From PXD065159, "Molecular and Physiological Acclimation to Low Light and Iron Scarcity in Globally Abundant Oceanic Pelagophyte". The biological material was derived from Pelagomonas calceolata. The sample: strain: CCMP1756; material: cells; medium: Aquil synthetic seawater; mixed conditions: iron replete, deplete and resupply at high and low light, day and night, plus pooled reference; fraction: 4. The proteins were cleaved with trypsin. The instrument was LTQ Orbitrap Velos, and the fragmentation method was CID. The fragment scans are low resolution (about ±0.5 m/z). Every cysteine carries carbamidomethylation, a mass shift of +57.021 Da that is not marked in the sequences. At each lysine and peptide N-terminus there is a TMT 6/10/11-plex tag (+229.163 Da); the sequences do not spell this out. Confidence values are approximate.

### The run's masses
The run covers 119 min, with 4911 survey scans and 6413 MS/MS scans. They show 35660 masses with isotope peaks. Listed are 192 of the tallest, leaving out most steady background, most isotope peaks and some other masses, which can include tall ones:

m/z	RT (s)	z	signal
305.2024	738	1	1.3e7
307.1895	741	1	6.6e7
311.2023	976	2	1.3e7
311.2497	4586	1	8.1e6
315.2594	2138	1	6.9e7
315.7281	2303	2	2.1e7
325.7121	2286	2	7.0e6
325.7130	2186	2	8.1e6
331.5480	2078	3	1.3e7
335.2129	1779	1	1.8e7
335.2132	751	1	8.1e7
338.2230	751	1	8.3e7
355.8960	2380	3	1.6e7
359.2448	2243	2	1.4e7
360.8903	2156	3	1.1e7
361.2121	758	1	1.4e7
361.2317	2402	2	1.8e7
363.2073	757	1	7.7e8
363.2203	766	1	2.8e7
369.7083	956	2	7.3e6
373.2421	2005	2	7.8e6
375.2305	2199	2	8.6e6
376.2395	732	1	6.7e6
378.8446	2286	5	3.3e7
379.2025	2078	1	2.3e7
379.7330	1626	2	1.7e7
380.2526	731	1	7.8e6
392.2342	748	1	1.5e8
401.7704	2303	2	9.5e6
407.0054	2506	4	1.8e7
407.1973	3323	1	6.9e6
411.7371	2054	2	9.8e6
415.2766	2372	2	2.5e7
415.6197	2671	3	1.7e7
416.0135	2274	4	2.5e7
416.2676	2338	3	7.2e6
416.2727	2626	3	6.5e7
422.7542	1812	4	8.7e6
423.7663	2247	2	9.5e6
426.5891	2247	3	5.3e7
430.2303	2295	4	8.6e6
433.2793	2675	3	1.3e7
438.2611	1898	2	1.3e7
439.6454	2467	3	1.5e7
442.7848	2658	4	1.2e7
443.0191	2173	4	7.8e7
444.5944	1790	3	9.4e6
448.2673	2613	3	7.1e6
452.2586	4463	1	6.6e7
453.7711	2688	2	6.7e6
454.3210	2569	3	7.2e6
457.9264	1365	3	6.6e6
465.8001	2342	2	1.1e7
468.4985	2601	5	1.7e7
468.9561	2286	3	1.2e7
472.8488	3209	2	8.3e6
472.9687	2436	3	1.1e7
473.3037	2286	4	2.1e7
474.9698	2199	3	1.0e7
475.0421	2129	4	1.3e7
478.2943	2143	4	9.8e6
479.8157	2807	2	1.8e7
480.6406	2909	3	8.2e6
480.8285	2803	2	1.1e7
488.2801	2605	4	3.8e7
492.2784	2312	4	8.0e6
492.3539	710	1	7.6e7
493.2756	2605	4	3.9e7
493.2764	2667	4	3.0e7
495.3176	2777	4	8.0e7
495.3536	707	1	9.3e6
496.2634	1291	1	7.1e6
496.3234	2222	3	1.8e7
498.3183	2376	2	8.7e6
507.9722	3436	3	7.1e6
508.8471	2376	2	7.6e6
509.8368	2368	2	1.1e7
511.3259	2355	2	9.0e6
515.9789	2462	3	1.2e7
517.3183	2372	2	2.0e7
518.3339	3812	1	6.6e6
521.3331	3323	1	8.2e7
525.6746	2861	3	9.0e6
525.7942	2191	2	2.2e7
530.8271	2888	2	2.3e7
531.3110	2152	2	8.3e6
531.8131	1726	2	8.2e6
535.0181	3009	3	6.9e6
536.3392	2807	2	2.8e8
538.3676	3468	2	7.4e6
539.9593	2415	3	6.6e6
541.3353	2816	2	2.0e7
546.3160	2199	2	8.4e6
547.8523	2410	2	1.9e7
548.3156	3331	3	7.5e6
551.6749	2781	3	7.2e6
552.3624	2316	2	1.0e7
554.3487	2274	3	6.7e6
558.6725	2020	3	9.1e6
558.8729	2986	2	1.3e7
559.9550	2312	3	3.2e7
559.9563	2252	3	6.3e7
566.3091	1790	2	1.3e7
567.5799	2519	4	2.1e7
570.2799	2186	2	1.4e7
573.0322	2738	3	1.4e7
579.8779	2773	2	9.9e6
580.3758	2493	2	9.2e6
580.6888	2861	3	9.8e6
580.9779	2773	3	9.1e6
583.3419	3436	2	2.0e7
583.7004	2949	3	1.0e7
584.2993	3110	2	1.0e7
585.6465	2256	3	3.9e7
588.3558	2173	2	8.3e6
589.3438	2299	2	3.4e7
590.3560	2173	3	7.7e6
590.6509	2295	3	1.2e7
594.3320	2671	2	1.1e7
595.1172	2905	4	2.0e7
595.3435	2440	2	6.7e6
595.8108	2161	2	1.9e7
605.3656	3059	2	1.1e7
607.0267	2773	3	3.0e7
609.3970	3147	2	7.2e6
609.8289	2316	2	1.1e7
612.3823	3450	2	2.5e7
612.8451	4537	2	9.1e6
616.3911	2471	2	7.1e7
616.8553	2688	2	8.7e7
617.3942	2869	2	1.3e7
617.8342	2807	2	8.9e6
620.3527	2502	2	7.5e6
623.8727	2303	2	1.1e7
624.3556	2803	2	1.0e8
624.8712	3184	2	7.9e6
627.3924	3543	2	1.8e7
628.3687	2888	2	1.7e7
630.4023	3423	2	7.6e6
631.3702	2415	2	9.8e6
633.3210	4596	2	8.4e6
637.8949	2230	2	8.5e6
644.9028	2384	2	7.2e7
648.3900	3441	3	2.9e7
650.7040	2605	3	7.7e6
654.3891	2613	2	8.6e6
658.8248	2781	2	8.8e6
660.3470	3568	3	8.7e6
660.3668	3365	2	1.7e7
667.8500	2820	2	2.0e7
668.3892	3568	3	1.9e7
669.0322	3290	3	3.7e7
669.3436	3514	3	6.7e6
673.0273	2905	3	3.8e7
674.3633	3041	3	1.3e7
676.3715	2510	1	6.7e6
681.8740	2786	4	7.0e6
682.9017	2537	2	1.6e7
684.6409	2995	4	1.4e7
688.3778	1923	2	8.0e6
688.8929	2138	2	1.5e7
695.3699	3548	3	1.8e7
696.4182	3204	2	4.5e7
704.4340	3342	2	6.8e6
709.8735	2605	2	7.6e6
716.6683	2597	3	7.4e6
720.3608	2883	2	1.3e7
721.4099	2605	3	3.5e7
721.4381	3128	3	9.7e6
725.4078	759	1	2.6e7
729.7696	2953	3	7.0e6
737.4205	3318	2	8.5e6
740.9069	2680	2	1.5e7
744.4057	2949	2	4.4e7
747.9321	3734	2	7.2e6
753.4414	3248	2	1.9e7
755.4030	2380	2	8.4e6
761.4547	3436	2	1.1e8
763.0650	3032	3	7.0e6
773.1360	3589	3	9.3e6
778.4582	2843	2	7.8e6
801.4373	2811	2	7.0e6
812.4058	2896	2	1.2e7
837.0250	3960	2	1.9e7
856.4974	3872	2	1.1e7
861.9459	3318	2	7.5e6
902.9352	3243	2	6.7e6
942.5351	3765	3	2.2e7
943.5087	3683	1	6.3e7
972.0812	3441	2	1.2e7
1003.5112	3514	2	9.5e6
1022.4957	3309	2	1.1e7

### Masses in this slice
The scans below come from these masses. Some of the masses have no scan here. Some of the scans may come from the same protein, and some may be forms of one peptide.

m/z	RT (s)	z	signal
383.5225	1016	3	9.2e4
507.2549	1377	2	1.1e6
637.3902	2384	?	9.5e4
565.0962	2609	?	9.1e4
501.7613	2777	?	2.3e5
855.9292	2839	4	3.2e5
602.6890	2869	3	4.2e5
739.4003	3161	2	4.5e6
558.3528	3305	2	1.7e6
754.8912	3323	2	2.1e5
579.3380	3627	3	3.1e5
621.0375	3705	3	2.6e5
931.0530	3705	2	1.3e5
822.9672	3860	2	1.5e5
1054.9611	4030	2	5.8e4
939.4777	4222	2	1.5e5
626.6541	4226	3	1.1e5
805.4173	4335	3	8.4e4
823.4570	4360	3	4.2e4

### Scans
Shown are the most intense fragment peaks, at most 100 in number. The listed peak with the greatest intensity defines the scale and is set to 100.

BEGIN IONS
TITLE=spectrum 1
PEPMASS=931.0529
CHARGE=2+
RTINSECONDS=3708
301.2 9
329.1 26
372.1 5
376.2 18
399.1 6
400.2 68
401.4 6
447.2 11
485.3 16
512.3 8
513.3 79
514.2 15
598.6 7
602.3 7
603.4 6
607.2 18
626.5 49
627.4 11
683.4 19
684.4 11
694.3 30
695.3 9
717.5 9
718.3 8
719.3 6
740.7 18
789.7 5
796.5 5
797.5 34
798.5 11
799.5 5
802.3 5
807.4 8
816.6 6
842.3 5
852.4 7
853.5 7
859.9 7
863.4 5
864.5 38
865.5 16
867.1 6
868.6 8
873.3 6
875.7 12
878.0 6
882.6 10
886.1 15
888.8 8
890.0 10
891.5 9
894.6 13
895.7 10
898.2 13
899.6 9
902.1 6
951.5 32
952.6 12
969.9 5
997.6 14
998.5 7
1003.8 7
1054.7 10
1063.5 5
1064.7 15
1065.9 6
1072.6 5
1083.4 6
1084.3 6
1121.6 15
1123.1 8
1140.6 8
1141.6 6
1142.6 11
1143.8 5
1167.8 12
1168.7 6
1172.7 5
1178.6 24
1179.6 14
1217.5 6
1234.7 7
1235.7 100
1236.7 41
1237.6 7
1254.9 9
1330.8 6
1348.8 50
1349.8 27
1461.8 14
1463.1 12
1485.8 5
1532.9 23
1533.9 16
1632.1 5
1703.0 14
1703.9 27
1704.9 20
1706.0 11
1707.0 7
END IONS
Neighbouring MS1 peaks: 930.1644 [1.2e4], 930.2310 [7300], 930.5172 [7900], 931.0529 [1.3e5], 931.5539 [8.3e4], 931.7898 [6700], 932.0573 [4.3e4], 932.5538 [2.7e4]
Best hit: VAIIGGGLSGLSCAK
Probability: 0.99
Lower-ranked matches: nothing close
Source protein: Amine oxidase (PECAL_3P16910, A0A8J2WXS0)
Peaks accounted for: 376.2 is y1; 447.2 is y2; 607.2 is y3; 694.3 is y4; 807.4 is y5; 864.5 is y6; 951.5 is y7; 1064.7 is y8; 1121.6 is y9; 1178.6 is y10; 1235.7 is y11; 1348.8 is y12; 1461.8 is y13; 1532.9 is y14; 329.1 is b1; 400.2 is b2; 513.3 is b3; 626.5 is b4; 683.4 is b5; 797.5 is b7; 997.6 is b9; 1054.7 is b10; 1167.8 is b11; 1485.8 is b14; 1330.8 is y12-H2O; 301.2 is a1; 485.3 is a3; 598.6 is a4; 882.6 is a8; 401.4 is b2 isotope; 514.2 is b3 isotope; 627.4 is b4 isotope; 684.4 is b5 isotope; 695.3 is y4 isotope; 798.5 is b7 isotope; 865.5 is y6 isotope; 952.6 is y7 isotope; 998.5 is b9 isotope; 1065.9 is y8 isotope; 1168.7 is b11 isotope; 1179.6 is y10 isotope; 1236.7 is y11 isotope; 1349.8 is y12 isotope; 1533.9 is y14 isotope

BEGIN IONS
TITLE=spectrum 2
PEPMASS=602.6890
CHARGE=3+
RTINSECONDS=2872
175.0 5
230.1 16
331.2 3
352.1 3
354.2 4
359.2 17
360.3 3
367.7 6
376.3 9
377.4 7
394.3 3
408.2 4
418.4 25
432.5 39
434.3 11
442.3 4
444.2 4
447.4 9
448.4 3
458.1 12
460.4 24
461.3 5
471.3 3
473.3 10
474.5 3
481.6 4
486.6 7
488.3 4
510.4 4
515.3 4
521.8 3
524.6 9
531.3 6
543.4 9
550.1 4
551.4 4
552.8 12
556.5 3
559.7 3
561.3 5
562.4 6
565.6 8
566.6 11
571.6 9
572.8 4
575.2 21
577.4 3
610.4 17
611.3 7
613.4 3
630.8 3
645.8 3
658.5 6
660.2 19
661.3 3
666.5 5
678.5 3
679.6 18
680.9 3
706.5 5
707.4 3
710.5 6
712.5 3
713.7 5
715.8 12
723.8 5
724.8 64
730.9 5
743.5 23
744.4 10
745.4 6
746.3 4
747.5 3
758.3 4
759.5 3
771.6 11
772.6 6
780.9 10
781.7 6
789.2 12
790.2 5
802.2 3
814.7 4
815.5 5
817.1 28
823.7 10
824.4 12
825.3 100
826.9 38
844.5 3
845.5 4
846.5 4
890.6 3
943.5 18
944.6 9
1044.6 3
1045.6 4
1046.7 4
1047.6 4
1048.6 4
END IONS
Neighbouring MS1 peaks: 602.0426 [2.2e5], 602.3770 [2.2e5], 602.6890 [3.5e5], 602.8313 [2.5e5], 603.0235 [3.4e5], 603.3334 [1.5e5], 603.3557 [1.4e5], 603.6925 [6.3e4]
Best hit: FKEPSTAVELAR
Probability: 0.98
Lower-ranked matches: nothing close
Source protein: Peptidase M16 N-terminal domain-containing protein (PCAL00307_LOCUS8866, A0A7S3ZTF9)
Peaks accounted for: 175.0 is y1; 359.2 is y3; 488.3 is y4; 658.5 is y6; 943.5 is y9; 432.5 is b3^2+; 1047.6 is b5; 524.6 is b5^2+; 575.2 is b6^2+; 610.4 is b7^2+; 660.2 is b8^2+; 724.8 is b9^2+; 780.9 is b10^2+; 360.3 is y3 isotope; 944.6 is y9 isotope; 1048.6 is b5 isotope

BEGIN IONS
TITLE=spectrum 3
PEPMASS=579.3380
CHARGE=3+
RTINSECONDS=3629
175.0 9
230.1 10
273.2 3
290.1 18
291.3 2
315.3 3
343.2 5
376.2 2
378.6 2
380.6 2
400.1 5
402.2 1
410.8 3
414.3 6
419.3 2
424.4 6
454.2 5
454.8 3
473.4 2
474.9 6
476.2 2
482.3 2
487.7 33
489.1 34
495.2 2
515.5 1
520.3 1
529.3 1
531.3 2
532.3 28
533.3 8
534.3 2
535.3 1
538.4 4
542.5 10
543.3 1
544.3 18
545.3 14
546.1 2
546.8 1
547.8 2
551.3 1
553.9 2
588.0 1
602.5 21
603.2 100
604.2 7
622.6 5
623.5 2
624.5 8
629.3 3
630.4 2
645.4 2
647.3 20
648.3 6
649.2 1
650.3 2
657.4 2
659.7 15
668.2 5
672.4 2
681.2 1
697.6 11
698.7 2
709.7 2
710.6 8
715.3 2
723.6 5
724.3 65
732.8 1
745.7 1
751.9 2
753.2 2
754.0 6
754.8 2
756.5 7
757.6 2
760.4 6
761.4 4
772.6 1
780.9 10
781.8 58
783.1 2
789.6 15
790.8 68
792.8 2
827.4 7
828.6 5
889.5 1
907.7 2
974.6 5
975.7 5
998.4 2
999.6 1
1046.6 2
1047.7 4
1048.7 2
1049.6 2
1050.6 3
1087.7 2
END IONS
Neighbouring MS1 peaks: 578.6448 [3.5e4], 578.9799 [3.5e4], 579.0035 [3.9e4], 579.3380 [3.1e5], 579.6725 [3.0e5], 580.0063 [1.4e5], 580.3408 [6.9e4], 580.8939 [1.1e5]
Best hit: LFKELDIEDR
Probability: 0.99
Lower-ranked matches: nothing close
Source protein: Amine oxidase (PECAL_3P16910, A0A8J2WXS0)
Peaks accounted for: 175.0 is y1; 290.1 is y2; 532.3 is y4; 647.3 is y5; 760.4 is y6; 380.6 is y6^2+; 697.6 is y9^2+; 343.2 is b1; 489.1 is b4^2+; 603.2 is b6^2+; 659.7 is b7^2+; 724.3 is b8^2+; 781.8 is b9^2+; 533.3 is y4 isotope; 648.3 is y5 isotope; 761.4 is y6 isotope

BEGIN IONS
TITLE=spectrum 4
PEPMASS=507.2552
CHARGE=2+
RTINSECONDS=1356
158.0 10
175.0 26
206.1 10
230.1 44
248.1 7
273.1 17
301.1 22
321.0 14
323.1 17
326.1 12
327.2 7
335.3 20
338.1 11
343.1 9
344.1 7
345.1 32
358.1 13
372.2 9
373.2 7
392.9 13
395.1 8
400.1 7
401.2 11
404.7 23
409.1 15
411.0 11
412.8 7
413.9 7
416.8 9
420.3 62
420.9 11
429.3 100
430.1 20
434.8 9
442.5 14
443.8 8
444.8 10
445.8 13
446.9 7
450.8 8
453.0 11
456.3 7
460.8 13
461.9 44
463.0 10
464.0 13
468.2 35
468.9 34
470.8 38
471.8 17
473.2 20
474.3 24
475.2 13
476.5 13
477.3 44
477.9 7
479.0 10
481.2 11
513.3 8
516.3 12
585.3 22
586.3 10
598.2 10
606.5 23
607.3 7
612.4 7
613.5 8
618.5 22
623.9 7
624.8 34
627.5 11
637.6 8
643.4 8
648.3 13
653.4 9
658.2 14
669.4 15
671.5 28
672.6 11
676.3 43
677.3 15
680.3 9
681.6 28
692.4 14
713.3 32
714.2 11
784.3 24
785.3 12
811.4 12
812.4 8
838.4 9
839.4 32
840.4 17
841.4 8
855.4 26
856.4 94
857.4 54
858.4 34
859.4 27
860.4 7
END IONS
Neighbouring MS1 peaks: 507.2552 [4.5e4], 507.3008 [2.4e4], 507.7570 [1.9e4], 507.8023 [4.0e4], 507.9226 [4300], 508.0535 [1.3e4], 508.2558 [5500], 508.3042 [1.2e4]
Best hit: AGASCYR
Probability: 0.75
Lower-ranked matches: nothing close
Source protein: 40S ribosomal protein S6 (PCAL00307_LOCUS730, A0A7S3ZJK9), if the peptide is right
Peaks accounted for: 175.0 is y1; 338.1 is y2; 585.3 is y4; 713.3 is y6; 301.1 is b1; 429.3 is b3; 516.3 is b4; 676.3 is b5; 839.4 is b6; 481.2 is y3-NH3; 658.2 is b5-H2O; 273.1 is a1; 401.2 is a3; 430.1 is b3 isotope; 586.3 is y4 isotope; 677.3 is b5 isotope; 714.2 is y6 isotope; 840.4 is b6 isotope

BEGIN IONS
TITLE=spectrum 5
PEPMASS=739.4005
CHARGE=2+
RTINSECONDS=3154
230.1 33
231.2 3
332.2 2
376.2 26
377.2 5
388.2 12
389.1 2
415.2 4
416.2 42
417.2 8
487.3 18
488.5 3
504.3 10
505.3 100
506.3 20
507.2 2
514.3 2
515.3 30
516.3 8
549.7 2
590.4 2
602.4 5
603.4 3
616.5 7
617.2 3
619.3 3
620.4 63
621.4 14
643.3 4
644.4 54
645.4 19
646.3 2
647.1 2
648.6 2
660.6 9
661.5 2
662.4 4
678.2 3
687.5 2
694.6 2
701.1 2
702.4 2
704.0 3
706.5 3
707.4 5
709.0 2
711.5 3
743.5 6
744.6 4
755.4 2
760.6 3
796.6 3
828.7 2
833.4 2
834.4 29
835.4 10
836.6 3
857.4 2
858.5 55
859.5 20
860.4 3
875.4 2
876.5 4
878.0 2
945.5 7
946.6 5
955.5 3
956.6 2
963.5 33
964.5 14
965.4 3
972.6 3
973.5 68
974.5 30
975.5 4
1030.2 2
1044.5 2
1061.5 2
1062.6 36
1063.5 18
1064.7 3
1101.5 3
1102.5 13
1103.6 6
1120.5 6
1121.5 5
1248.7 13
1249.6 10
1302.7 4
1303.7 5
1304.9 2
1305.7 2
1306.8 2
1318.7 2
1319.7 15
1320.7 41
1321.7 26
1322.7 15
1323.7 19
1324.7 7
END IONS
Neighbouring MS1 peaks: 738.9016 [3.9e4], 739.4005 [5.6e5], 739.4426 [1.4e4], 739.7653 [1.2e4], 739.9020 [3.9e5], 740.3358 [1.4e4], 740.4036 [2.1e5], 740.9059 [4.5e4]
Best hit: WVEVDDEK
Probability: 0.99
Lower-ranked matches: nothing close
Source protein: 40S ribosomal protein S6 (PCAL00307_LOCUS730, A0A7S3ZJK9)
Peaks accounted for: 376.2 is y1; 505.3 is y2; 620.4 is y3; 834.4 is y5; 963.5 is y6; 1062.6 is y7; 416.2 is b1; 515.3 is b2; 644.4 is b3; 743.5 is b4; 858.5 is b5; 973.5 is b6; 1102.5 is b7; 602.4 is y3-H2O; 955.5 is b6-H2O; 388.2 is a1; 616.5 is a3; 487.3 is a2 or y2-H2O; 377.2 is y1 isotope; 417.2 is b1 isotope; 506.3 is y2 isotope; 516.3 is b2 isotope; 621.4 is y3 isotope; 645.4 is b3 isotope; 744.6 is b4 isotope; 835.4 is y5 isotope; 859.5 is b5 isotope; 956.6 is b6-H2O isotope; 964.5 is y6 isotope; 974.5 is b6 isotope; 1063.5 is y7 isotope; 1103.6 is b7 isotope

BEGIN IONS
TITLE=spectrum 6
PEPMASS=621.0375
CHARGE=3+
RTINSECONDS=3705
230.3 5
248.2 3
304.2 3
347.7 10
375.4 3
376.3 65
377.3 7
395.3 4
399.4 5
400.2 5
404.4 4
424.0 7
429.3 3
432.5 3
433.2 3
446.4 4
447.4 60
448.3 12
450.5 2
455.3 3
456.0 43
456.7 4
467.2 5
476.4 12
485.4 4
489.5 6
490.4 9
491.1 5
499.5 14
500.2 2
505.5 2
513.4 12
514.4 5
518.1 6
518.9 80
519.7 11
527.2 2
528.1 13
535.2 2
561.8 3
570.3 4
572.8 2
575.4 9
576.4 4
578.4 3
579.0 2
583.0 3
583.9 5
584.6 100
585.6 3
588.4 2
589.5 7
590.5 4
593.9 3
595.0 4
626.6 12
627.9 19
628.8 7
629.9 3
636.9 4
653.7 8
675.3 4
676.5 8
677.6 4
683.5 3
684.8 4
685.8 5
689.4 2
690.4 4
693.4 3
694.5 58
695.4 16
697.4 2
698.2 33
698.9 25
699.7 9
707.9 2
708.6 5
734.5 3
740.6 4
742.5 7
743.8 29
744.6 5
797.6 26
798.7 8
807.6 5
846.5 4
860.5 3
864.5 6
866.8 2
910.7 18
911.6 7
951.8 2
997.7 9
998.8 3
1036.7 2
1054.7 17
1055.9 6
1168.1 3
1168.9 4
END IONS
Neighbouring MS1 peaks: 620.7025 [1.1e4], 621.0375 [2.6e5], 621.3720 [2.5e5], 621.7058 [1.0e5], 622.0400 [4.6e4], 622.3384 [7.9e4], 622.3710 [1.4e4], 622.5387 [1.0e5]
The same neutral mass as scan 1, at another charge and at about the same time. The peaks in common include scan 1's b7, b9, b10, y1, y2, y4, y5 and y6.
Best hit: VAIIGGGLSGLSCAK
Probability: 0.99
Lower-ranked matches: nothing close
Source protein: Amine oxidase (PECAL_3P16910, A0A8J2WXS0)
Peaks accounted for: 376.3 is y1; 447.4 is y2; 694.5 is y4; 347.7 is y4^2+; 807.6 is y5; 864.5 is y6; 476.4 is y7^2+; 513.4 is b3; 626.6 is b4; 683.5 is b5; 740.6 is b6; 797.6 is b7; 910.7 is b8; 456.0 is b8^2+; 997.7 is b9; 499.5 is b9^2+; 1054.7 is b10; 528.1 is b10^2+; 584.6 is b11^2+; 627.9 is b12^2+; 743.8 is b14^2+; 676.5 is y4-H2O; 846.5 is y6-H2O; 490.4 is b9-H2O^2+; 1036.7 is b10-H2O; 518.9 is b10-H2O^2+; 575.4 is b11-H2O^2+; 377.3 is y1 isotope; 448.3 is y2 isotope; 514.4 is b3 isotope; 677.6 is y4-H2O isotope; 695.4 is y4 isotope; 798.7 is b7 isotope; 911.6 is b8 isotope; 998.8 is b9 isotope

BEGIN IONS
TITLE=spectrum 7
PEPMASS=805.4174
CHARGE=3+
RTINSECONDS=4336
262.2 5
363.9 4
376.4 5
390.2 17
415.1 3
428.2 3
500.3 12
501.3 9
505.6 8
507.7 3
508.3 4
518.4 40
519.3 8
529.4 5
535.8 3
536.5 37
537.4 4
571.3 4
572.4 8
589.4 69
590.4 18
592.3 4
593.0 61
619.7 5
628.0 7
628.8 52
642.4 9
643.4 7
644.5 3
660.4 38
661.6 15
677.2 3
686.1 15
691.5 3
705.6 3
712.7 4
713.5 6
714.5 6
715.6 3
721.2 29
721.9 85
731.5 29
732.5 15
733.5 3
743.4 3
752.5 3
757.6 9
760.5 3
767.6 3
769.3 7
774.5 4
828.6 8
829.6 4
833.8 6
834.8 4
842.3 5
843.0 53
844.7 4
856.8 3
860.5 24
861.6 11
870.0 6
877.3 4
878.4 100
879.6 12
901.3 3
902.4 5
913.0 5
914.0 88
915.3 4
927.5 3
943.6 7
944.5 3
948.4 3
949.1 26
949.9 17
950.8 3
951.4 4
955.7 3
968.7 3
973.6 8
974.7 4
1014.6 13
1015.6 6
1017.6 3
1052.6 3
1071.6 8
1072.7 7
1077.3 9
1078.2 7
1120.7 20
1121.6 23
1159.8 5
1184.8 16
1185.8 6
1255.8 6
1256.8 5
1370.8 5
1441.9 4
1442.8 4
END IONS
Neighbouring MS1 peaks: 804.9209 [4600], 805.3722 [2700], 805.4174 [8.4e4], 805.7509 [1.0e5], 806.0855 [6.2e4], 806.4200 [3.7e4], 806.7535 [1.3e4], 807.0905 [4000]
Best hit: ADIVEADAGLADALEAAAQQSR
Probability: 0.99
Lower-ranked matches: nothing close
Source protein: Uncharacterized protein (PCAL00307_LOCUS22301, A0A7S4EE21)
Peaks accounted for: 262.2 is y2; 390.2 is y3; 518.4 is y4; 589.4 is y5; 660.4 is y6; 731.5 is y7; 860.5 is y8; 973.6 is y9; 529.4 is b3; 757.6 is b5; 828.6 is b6; 1014.6 is b8; 1071.6 is b9; 536.5 is b9^2+; 1184.8 is b10; 593.0 is b10^2+; 1255.8 is b11; 628.8 is b11^2+; 1370.8 is b12; 686.1 is b12^2+; 1441.9 is b13; 721.9 is b13^2+; 878.4 is b16^2+; 949.1 is b18^2+; 1077.3 is b20^2+; 1120.7 is b21^2+; 500.3 is y4-H2O; 572.4 is y5-NH3; 642.4 is y6-H2O; 713.5 is y7-H2O; 955.7 is y9-H2O; 519.3 is y4 isotope; 590.4 is y5 isotope; 732.5 is y7 isotope; 861.6 is y8 isotope; 974.7 is y9 isotope; 1015.6 is b8 isotope; 1072.7 is b9 isotope; 1185.8 is b10 isotope; 1256.8 is b11 isotope; 1442.8 is b13 isotope

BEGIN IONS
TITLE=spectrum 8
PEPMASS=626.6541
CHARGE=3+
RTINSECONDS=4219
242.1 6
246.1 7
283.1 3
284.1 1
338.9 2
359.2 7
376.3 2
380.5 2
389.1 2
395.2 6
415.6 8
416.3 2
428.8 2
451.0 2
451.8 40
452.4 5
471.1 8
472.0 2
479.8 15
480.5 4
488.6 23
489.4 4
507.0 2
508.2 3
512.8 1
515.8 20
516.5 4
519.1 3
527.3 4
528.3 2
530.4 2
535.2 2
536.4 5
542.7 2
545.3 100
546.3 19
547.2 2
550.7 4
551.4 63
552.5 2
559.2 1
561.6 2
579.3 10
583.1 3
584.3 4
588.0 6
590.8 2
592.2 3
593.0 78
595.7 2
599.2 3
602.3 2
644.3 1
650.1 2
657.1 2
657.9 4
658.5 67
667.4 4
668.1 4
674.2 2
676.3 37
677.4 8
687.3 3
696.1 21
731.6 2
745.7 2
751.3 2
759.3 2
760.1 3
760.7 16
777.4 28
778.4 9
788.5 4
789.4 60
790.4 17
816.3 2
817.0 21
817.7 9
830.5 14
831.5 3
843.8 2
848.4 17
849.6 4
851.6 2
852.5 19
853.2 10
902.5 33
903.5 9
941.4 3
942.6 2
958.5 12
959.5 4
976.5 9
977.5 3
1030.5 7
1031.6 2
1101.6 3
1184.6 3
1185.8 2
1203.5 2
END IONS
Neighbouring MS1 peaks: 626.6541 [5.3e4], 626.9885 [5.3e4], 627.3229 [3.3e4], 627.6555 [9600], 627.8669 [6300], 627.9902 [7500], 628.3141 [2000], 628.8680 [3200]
Best hit: SDEDIIQATMGELAR
Probability: 0.99
Lower-ranked matches: nothing close
Source protein: Amine oxidase (PECAL_3P16910, A0A8J2WXS0)
Peaks accounted for: 246.1 is y2; 359.2 is y3; 545.3 is y5; 777.4 is y7; 848.4 is y8; 976.5 is y9; 488.6 is y9^2+; 789.4 is b5; 902.5 is b6; 451.8 is b6^2+; 1030.5 is b7; 515.8 is b7^2+; 1101.6 is b8; 551.4 is b8^2+; 667.4 is b10^2+; 696.1 is b11^2+; 760.7 is b12^2+; 817.0 is b13^2+; 852.5 is b14^2+; 527.3 is y5-H2O; 958.5 is y9-H2O; 479.8 is y9-H2O^2+; 658.5 is b10-H2O^2+; 593.0 is b9-H2O^2+ or y11-H2O^2+; 676.3 is y6 or b4; 528.3 is y5-H2O isotope; 546.3 is y5 isotope; 778.4 is y7 isotope; 790.4 is b5 isotope; 849.6 is y8 isotope; 903.5 is b6 isotope; 977.5 is y9 isotope; 1031.6 is b7 isotope

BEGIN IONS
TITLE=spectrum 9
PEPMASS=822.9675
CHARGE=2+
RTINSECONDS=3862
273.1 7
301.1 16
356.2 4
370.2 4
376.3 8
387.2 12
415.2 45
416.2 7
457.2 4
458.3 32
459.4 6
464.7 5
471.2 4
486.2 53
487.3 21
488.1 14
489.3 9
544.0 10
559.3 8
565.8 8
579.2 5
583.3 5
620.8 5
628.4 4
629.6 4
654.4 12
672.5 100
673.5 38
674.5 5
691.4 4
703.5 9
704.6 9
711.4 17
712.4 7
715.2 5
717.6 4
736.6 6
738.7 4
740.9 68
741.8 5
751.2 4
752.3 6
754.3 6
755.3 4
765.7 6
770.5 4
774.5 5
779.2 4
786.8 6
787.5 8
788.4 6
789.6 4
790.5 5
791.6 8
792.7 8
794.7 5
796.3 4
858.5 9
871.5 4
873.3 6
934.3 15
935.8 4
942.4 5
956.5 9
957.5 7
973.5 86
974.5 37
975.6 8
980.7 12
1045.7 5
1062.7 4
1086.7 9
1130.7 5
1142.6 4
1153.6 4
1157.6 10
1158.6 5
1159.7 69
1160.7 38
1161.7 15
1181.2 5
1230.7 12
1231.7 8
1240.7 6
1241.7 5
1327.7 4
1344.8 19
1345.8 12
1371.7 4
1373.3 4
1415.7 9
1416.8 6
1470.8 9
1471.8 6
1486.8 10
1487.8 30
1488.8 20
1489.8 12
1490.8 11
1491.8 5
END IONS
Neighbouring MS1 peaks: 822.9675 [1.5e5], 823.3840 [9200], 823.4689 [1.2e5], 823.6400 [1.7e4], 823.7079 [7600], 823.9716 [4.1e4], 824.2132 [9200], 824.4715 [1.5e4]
Best hit: ANAPQFDLATLVR
Probability: 0.99
Lower-ranked matches: nothing close
Source protein: Uncharacterized protein (PECAL_3P27740, A0A8J2X3C1)
Peaks accounted for: 559.3 is y5; 672.5 is y6; 787.5 is y7; 1062.7 is y9; 1159.7 is y10; 1230.7 is y11; 1344.8 is y12; 301.1 is b1; 415.2 is b2; 486.2 is b3; 583.3 is b4; 711.4 is b5; 858.5 is b6; 973.5 is b7; 1086.7 is b8; 1157.6 is b9; 1371.7 is b11; 1470.8 is b12; 370.2 is y3-NH3; 471.2 is y4-NH3; 654.4 is y6-H2O; 770.5 is y7-NH3; 1142.6 is y10-NH3; 1327.7 is y12-NH3; 956.5 is b7-NH3; 1240.7 is b10-H2O; 273.1 is a1; 458.3 is a3; 387.2 is y3 or a2; 416.2 is b2 isotope; 487.3 is b3 isotope; 673.5 is y6 isotope; 712.4 is b5 isotope; 957.5 is b7-NH3 isotope; 974.5 is b7 isotope; 1158.6 is b9 isotope; 1160.7 is y10 isotope; 1231.7 is y11 isotope; 1345.8 is y12 isotope; 1471.8 is b12 isotope

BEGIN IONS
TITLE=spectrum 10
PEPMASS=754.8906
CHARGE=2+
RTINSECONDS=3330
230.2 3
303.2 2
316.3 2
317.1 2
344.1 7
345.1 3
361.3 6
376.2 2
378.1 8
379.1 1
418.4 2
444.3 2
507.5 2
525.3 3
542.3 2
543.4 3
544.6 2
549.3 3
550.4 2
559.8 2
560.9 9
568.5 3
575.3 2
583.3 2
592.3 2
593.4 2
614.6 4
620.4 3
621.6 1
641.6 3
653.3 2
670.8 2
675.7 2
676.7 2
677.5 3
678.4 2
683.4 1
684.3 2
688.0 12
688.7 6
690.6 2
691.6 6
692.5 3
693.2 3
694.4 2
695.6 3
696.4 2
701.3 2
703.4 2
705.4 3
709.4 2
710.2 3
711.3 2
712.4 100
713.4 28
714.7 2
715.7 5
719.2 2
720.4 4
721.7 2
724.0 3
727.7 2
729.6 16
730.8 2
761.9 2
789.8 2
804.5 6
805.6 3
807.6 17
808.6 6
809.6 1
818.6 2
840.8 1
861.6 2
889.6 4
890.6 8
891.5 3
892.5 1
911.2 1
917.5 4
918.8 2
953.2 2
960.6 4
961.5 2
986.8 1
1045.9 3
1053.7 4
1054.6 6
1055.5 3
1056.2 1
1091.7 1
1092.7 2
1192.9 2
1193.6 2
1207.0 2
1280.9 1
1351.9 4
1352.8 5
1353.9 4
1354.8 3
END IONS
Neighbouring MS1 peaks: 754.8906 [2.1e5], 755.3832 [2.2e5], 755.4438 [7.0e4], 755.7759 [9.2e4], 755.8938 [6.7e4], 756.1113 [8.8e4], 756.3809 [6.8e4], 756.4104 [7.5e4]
Best hit: STMAALLCEQR
Probability: 0.90
Lower-ranked matches: nothing close
Source protein: Replication factor C subunit 1 (PCAL00307_LOCUS4089, A0A7S3ZNL0)
Peaks accounted for: 303.2 is y2; 592.3 is y4; 705.4 is y5; 818.6 is y6; 960.6 is y8; 549.3 is b3; 620.4 is b4; 691.6 is b5; 804.5 is b6; 917.5 is b7; 692.5 is b5 isotope; 805.6 is b6 isotope; 961.5 is y8 isotope

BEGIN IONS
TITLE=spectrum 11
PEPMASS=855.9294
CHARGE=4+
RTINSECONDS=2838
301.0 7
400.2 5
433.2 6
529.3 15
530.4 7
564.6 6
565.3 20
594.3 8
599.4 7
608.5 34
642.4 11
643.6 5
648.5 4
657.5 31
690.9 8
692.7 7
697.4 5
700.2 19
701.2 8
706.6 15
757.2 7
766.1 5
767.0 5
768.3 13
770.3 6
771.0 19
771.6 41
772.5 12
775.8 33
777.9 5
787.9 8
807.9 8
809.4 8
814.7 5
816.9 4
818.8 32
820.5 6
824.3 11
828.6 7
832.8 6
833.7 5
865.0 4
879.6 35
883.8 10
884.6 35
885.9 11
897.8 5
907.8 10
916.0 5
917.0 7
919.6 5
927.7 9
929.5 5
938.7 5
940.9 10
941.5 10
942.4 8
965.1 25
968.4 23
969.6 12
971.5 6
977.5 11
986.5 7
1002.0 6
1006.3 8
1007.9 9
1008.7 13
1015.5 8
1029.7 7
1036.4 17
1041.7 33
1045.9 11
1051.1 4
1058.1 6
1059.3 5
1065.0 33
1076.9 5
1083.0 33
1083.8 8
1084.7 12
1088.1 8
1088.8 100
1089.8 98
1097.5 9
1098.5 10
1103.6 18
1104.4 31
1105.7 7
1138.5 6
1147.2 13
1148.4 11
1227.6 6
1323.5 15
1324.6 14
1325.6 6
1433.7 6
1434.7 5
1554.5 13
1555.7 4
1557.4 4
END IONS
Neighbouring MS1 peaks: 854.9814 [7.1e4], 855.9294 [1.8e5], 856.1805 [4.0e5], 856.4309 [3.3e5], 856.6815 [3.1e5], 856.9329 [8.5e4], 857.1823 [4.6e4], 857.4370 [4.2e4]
Best hit: AVELEKSPVESEGRQPEETVCCCIR
Probability: 0.99
Lower-ranked matches: nothing close
Source protein: PH domain-containing protein (PCAL00307_LOCUS21809, A0A7S4A7J9)
Peaks accounted for: 768.3 is y5; 968.4 is y7; 1097.5 is y8; 1323.5 is y10; 832.8 is y13^2+; 940.9 is y15^2+; 1103.6 is y18^2+; 1147.2 is y19^2+; 965.1 is y22^3+; 1007.9 is y23^3+; 400.2 is b2; 529.3 is b3; 642.4 is b4; 771.6 is b5; 565.3 is b6^2+; 706.6 is b9^2+; 771.0 is b10^2+; 907.8 is b13^2+; 700.2 is b15^3+; 1098.5 is b16^2+; 775.8 is b17^3+; 818.8 is b18^3+; 1083.0 is b24^3+; 608.5 is b7^2+ or y4; 530.4 is b3 isotope; 772.5 is b5 isotope; 969.6 is y7 isotope; 1324.6 is y10 isotope

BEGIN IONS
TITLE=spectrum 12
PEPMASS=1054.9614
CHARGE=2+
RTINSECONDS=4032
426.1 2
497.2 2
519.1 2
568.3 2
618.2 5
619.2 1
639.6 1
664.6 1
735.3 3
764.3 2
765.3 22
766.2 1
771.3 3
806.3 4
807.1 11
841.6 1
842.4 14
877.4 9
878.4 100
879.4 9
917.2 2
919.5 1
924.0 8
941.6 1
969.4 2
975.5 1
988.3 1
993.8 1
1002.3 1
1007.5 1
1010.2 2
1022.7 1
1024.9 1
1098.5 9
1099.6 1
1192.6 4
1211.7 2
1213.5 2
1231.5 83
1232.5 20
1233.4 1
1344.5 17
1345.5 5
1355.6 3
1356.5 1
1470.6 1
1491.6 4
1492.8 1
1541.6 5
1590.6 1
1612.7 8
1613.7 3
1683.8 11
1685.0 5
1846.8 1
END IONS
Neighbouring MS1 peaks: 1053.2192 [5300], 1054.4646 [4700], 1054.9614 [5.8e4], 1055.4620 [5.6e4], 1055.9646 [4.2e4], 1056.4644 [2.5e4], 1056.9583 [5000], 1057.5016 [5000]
Best hit: CEVFLPGCYDAAAYED
Probability: 0.99
Lower-ranked matches: nothing close
Source protein: Uncharacterized protein (PECAL_3P25800, A0A8J2SQQ2)
Peaks accounted for: 426.1 is y3; 1231.5 is y11; 1344.5 is y12; 1491.6 is y13; 519.1 is b2; 618.2 is b3; 765.3 is b4; 878.4 is b5; 975.5 is b6; 1192.6 is b8; 1355.6 is b9; 1470.6 is b10; 1541.6 is b11; 1612.7 is b12; 1683.8 is b13; 1846.8 is b14; 619.2 is b3 isotope; 766.2 is b4 isotope; 879.4 is b5 isotope; 1232.5 is y11 isotope; 1345.5 is y12 isotope; 1356.5 is b9 isotope; 1613.7 is b12 isotope

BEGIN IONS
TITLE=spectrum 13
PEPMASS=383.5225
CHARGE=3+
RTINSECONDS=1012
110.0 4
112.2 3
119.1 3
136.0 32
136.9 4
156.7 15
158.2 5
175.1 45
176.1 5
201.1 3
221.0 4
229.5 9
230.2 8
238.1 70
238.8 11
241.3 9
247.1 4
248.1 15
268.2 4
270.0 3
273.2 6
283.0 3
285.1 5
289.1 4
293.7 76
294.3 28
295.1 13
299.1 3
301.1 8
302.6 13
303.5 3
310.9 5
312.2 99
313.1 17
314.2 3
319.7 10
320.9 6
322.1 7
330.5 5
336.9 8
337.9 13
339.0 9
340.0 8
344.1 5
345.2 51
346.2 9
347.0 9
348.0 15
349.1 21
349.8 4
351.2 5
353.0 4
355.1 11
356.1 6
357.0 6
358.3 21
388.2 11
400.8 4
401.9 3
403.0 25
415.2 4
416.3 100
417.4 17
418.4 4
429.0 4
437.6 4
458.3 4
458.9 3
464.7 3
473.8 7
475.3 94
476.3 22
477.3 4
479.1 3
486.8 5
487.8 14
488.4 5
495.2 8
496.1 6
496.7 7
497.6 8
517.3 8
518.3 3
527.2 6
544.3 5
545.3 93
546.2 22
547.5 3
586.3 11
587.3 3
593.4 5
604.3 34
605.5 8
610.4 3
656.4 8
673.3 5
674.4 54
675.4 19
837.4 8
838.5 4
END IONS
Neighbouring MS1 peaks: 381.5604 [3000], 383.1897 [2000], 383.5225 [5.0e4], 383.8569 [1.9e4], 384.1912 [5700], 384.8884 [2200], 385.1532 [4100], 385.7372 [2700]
Best hit: DAEEYHR
Probability: 0.99
Lower-ranked matches: nothing close
Source protein: 40S ribosomal protein S6 (PCAL00307_LOCUS730, A0A7S3ZJK9)
Peaks accounted for: 175.1 is y1; 312.2 is y2; 156.7 is y2^2+; 475.3 is y3; 238.1 is y3^2+; 604.3 is y4; 302.6 is y4^2+; 403.0 is y6^2+; 345.2 is b1; 416.3 is b2; 545.3 is b3; 674.4 is b4; 337.9 is b4^2+; 837.4 is b5; 487.8 is b6^2+; 458.3 is y3-NH3; 586.3 is y4-H2O; 358.3 is y5-H2O^2+; 388.2 is a2; 517.3 is a3; 136.0 is imm. Y; 417.4 is b2 isotope; 476.3 is y3 isotope; 546.2 is b3 isotope; 605.5 is y4 isotope; 675.4 is b4 isotope; 838.5 is b5 isotope

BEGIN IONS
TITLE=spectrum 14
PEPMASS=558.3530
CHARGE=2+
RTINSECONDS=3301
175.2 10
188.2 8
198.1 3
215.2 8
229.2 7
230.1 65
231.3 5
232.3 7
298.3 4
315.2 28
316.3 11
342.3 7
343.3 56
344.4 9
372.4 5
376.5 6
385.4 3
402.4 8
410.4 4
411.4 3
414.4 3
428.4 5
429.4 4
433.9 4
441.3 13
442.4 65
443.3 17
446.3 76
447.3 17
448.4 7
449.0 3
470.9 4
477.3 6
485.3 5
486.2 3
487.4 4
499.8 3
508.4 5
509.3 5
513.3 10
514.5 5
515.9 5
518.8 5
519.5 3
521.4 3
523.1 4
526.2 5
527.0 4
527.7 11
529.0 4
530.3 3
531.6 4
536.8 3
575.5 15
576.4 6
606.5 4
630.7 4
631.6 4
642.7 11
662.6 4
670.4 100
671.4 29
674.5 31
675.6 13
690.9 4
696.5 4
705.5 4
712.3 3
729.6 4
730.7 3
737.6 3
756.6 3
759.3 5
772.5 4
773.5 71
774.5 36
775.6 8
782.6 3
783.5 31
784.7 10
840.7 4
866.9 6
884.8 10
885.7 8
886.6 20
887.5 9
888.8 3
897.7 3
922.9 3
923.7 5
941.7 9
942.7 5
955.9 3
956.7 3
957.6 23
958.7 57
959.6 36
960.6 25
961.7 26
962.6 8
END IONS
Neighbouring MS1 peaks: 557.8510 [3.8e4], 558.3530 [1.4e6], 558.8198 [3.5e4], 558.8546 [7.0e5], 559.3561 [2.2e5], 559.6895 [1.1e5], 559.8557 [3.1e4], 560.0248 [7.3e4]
Best hit: IVVELTGR
Probability: 0.99
Lower-ranked matches: nothing close
Source protein: 40S ribosomal protein S15a (PECAL_1P27530, A0A8J2SET8)
Peaks accounted for: 175.2 is y1; 446.3 is y4; 575.5 is y5; 674.5 is y6; 773.5 is y7; 343.3 is b1; 442.4 is b2; 670.4 is b4; 783.5 is b5; 941.7 is b7; 428.4 is y4-H2O; 315.2 is a1; 513.3 is a3; 443.3 is b2 isotope; 447.3 is y4 isotope; 576.4 is y5 isotope; 671.4 is b4 isotope; 675.6 is y6 isotope; 774.5 is y7 isotope; 784.7 is b5 isotope; 942.7 is b7 isotope

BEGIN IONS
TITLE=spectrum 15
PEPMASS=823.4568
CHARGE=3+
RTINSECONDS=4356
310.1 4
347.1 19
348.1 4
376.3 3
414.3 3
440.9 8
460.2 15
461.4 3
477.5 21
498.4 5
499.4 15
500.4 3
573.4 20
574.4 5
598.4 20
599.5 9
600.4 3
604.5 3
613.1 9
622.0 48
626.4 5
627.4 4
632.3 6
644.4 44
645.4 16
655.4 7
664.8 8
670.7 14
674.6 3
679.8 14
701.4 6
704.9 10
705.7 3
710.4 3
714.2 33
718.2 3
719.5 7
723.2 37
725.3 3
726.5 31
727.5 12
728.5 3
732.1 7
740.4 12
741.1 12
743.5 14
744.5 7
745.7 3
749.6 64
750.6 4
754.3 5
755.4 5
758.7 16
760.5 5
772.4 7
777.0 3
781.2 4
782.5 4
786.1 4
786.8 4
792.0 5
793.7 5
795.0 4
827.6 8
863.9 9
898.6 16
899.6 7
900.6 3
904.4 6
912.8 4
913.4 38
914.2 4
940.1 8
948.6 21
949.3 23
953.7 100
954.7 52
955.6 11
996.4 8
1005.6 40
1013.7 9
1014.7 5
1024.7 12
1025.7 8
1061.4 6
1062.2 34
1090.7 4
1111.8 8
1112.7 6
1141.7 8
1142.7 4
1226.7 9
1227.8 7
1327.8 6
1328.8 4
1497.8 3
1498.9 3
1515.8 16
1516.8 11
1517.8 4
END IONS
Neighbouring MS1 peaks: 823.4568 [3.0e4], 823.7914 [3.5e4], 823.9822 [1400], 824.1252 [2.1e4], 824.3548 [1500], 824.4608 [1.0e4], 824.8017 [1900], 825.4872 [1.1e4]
Best hit: LGVVGATADQTDSAPLVALLGDR
Probability: 0.99
Lower-ranked matches: nothing close
Source protein: Replication factor-A protein 1 N-terminal domain-containing protein (PECAL_2P24360, A0A8J2SKG3)
Peaks accounted for: 347.1 is y3; 460.2 is y4; 573.4 is y5; 644.4 is y6; 743.5 is y7; 953.7 is y9; 477.5 is y9^2+; 1024.7 is y10; 1111.8 is y11; 1226.7 is y12; 1327.8 is y13; 786.1 is y15^2+; 499.4 is b3; 598.4 is b4; 655.4 is b5; 726.5 is b6; 827.6 is b7; 898.6 is b8; 1013.7 is b9; 1141.7 is b10; 622.0 is b11^2+; 679.8 is b12^2+; 723.2 is b13^2+; 1515.8 is b14; 758.7 is b14^2+; 913.4 is b17^2+; 948.6 is b18^2+; 626.4 is y6-H2O; 613.1 is b11-H2O^2+; 714.2 is b13-H2O^2+; 1497.8 is b14-H2O; 749.6 is b14-H2O^2+; 461.4 is y4 isotope; 500.4 is b3 isotope; 574.4 is y5 isotope; 599.5 is b4 isotope; 645.4 is y6 isotope; 727.5 is b6 isotope; 744.5 is y7 isotope; 899.6 is b8 isotope; 954.7 is y9 isotope; 1014.7 is b9 isotope; 1025.7 is y10 isotope; 1112.7 is y11 isotope; 1142.7 is b10 isotope; 1227.8 is y12 isotope; 1328.8 is y13 isotope; 1498.9 is b14-H2O isotope; 1516.8 is b14 isotope

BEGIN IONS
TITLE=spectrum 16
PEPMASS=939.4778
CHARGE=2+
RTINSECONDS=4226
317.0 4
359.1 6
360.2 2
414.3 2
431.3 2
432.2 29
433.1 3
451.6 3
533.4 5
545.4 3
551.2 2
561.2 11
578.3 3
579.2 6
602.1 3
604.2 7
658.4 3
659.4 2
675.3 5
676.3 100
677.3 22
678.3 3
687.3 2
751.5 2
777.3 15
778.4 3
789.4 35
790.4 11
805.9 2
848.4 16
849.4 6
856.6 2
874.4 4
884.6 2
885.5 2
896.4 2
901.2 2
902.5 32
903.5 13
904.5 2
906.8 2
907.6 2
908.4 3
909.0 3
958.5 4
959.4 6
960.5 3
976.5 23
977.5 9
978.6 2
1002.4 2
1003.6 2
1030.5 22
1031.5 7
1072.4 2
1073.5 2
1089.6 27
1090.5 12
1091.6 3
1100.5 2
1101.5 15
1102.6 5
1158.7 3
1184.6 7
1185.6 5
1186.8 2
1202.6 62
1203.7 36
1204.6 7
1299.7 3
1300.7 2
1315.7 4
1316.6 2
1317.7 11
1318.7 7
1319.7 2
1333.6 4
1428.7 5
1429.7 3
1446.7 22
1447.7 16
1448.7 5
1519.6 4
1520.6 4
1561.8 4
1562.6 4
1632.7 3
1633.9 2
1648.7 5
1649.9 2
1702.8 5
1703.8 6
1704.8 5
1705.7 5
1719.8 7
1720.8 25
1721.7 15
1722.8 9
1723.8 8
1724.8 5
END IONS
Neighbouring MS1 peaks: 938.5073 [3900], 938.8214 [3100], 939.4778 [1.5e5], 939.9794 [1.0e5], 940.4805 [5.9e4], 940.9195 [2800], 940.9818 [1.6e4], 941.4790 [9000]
Same neutral mass as scan 8, in a different charge state and at about the same time. The peaks in common include that scan's b5, b6, b7, b8, y3, y7, y8 and y9.
Best hit: SDEDIIQATMGELAR
Probability: 0.99
Lower-ranked matches: nothing close
Source protein: Amine oxidase (PECAL_3P16910, A0A8J2WXS0)
Peaks accounted for: 359.1 is y3; 777.3 is y7; 848.4 is y8; 976.5 is y9; 1089.6 is y10; 1202.6 is y11; 1317.7 is y12; 1446.7 is y13; 1561.8 is y14; 317.0 is b1; 432.2 is b2; 561.2 is b3; 789.4 is b5; 902.5 is b6; 1030.5 is b7; 1101.5 is b8; 1333.6 is b10; 1519.6 is b12; 1632.7 is b13; 1703.8 is b14; 958.5 is y9-H2O; 959.4 is y9-NH3; 1299.7 is y12-H2O; 1428.7 is y13-H2O; 414.3 is b2-H2O; 1315.7 is b10-H2O; 533.4 is a3; 874.4 is a6; 1073.5 is a8; 676.3 is b4 or y6; 433.1 is b2 isotope; 778.4 is y7 isotope; 790.4 is b5 isotope; 849.4 is y8 isotope; 903.5 is b6 isotope; 960.5 is y9-NH3 isotope; 977.5 is y9 isotope; 1031.5 is b7 isotope; 1090.5 is y10 isotope; 1102.6 is b8 isotope; 1203.7 is y11 isotope; 1318.7 is y12 isotope; 1447.7 is y13 isotope; 1520.6 is b12 isotope; 1633.9 is b13 isotope; 1704.8 is b14 isotope

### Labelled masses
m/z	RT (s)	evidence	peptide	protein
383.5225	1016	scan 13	DAEEYHR	40S ribosomal protein S6 (A0A7S3ZJK9)
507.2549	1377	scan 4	AGASCYR (uncertain)	40S ribosomal protein S6 (A0A7S3ZJK9), if the peptide is right
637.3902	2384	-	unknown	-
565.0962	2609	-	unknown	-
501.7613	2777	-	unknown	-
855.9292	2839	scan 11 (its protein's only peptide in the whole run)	AVELEKSPVESEGRQPEETVCCCIR	PH domain-containing protein (A0A7S4A7J9) (rests on one peptide)
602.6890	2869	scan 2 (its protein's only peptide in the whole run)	FKEPSTAVELAR	Peptidase M16 N-terminal domain-containing protein (A0A7S3ZTF9) (rests on one peptide)
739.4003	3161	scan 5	WVEVDDEK	40S ribosomal protein S6 (A0A7S3ZJK9)
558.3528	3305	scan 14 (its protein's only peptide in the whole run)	IVVELTGR	40S ribosomal protein S15a (A0A8J2SET8) (rests on one peptide)
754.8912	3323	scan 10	STMAALLCEQR	Replication factor C subunit 1 (A0A7S3ZNL0)
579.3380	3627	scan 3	LFKELDIEDR	Amine oxidase (A0A8J2WXS0)
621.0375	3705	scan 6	VAIIGGGLSGLSCAK	Amine oxidase (A0A8J2WXS0)
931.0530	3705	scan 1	VAIIGGGLSGLSCAK	Amine oxidase (A0A8J2WXS0)
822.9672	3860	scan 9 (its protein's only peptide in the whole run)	ANAPQFDLATLVR	Uncharacterized protein (A0A8J2X3C1) (rests on one peptide)
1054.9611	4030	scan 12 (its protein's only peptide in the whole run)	CEVFLPGCYDAAAYED	Uncharacterized protein (A0A8J2SQQ2) (rests on one peptide)
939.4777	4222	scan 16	SDEDIIQATMGELAR	Amine oxidase (A0A8J2WXS0)
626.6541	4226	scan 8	SDEDIIQATMGELAR	Amine oxidase (A0A8J2WXS0)
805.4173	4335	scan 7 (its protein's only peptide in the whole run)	ADIVEADAGLADALEAAAQQSR	Uncharacterized protein (A0A7S4EE21) (rests on one peptide)
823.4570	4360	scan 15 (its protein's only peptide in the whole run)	LGVVGATADQTDSAPLVALLGDR	Replication factor-A protein 1 N-terminal domain-containing protein (A0A8J2SKG3) (rests on one peptide)

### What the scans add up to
- Scans 1, 3, 6, 8 and 16: 3 peptides of Amine oxidase (PECAL_3P16910, A0A8J2WXS0). These scans cover residues 113-127, 177-186 and 481-495 of its 660 residues.
- Scans 5 and 13: 2 peptides of 40S ribosomal protein S6 (PCAL00307_LOCUS730, A0A7S3ZJK9). These scans cover residues 15-22 and 205-211 of its 243 residues. Scan 4 may belong here too.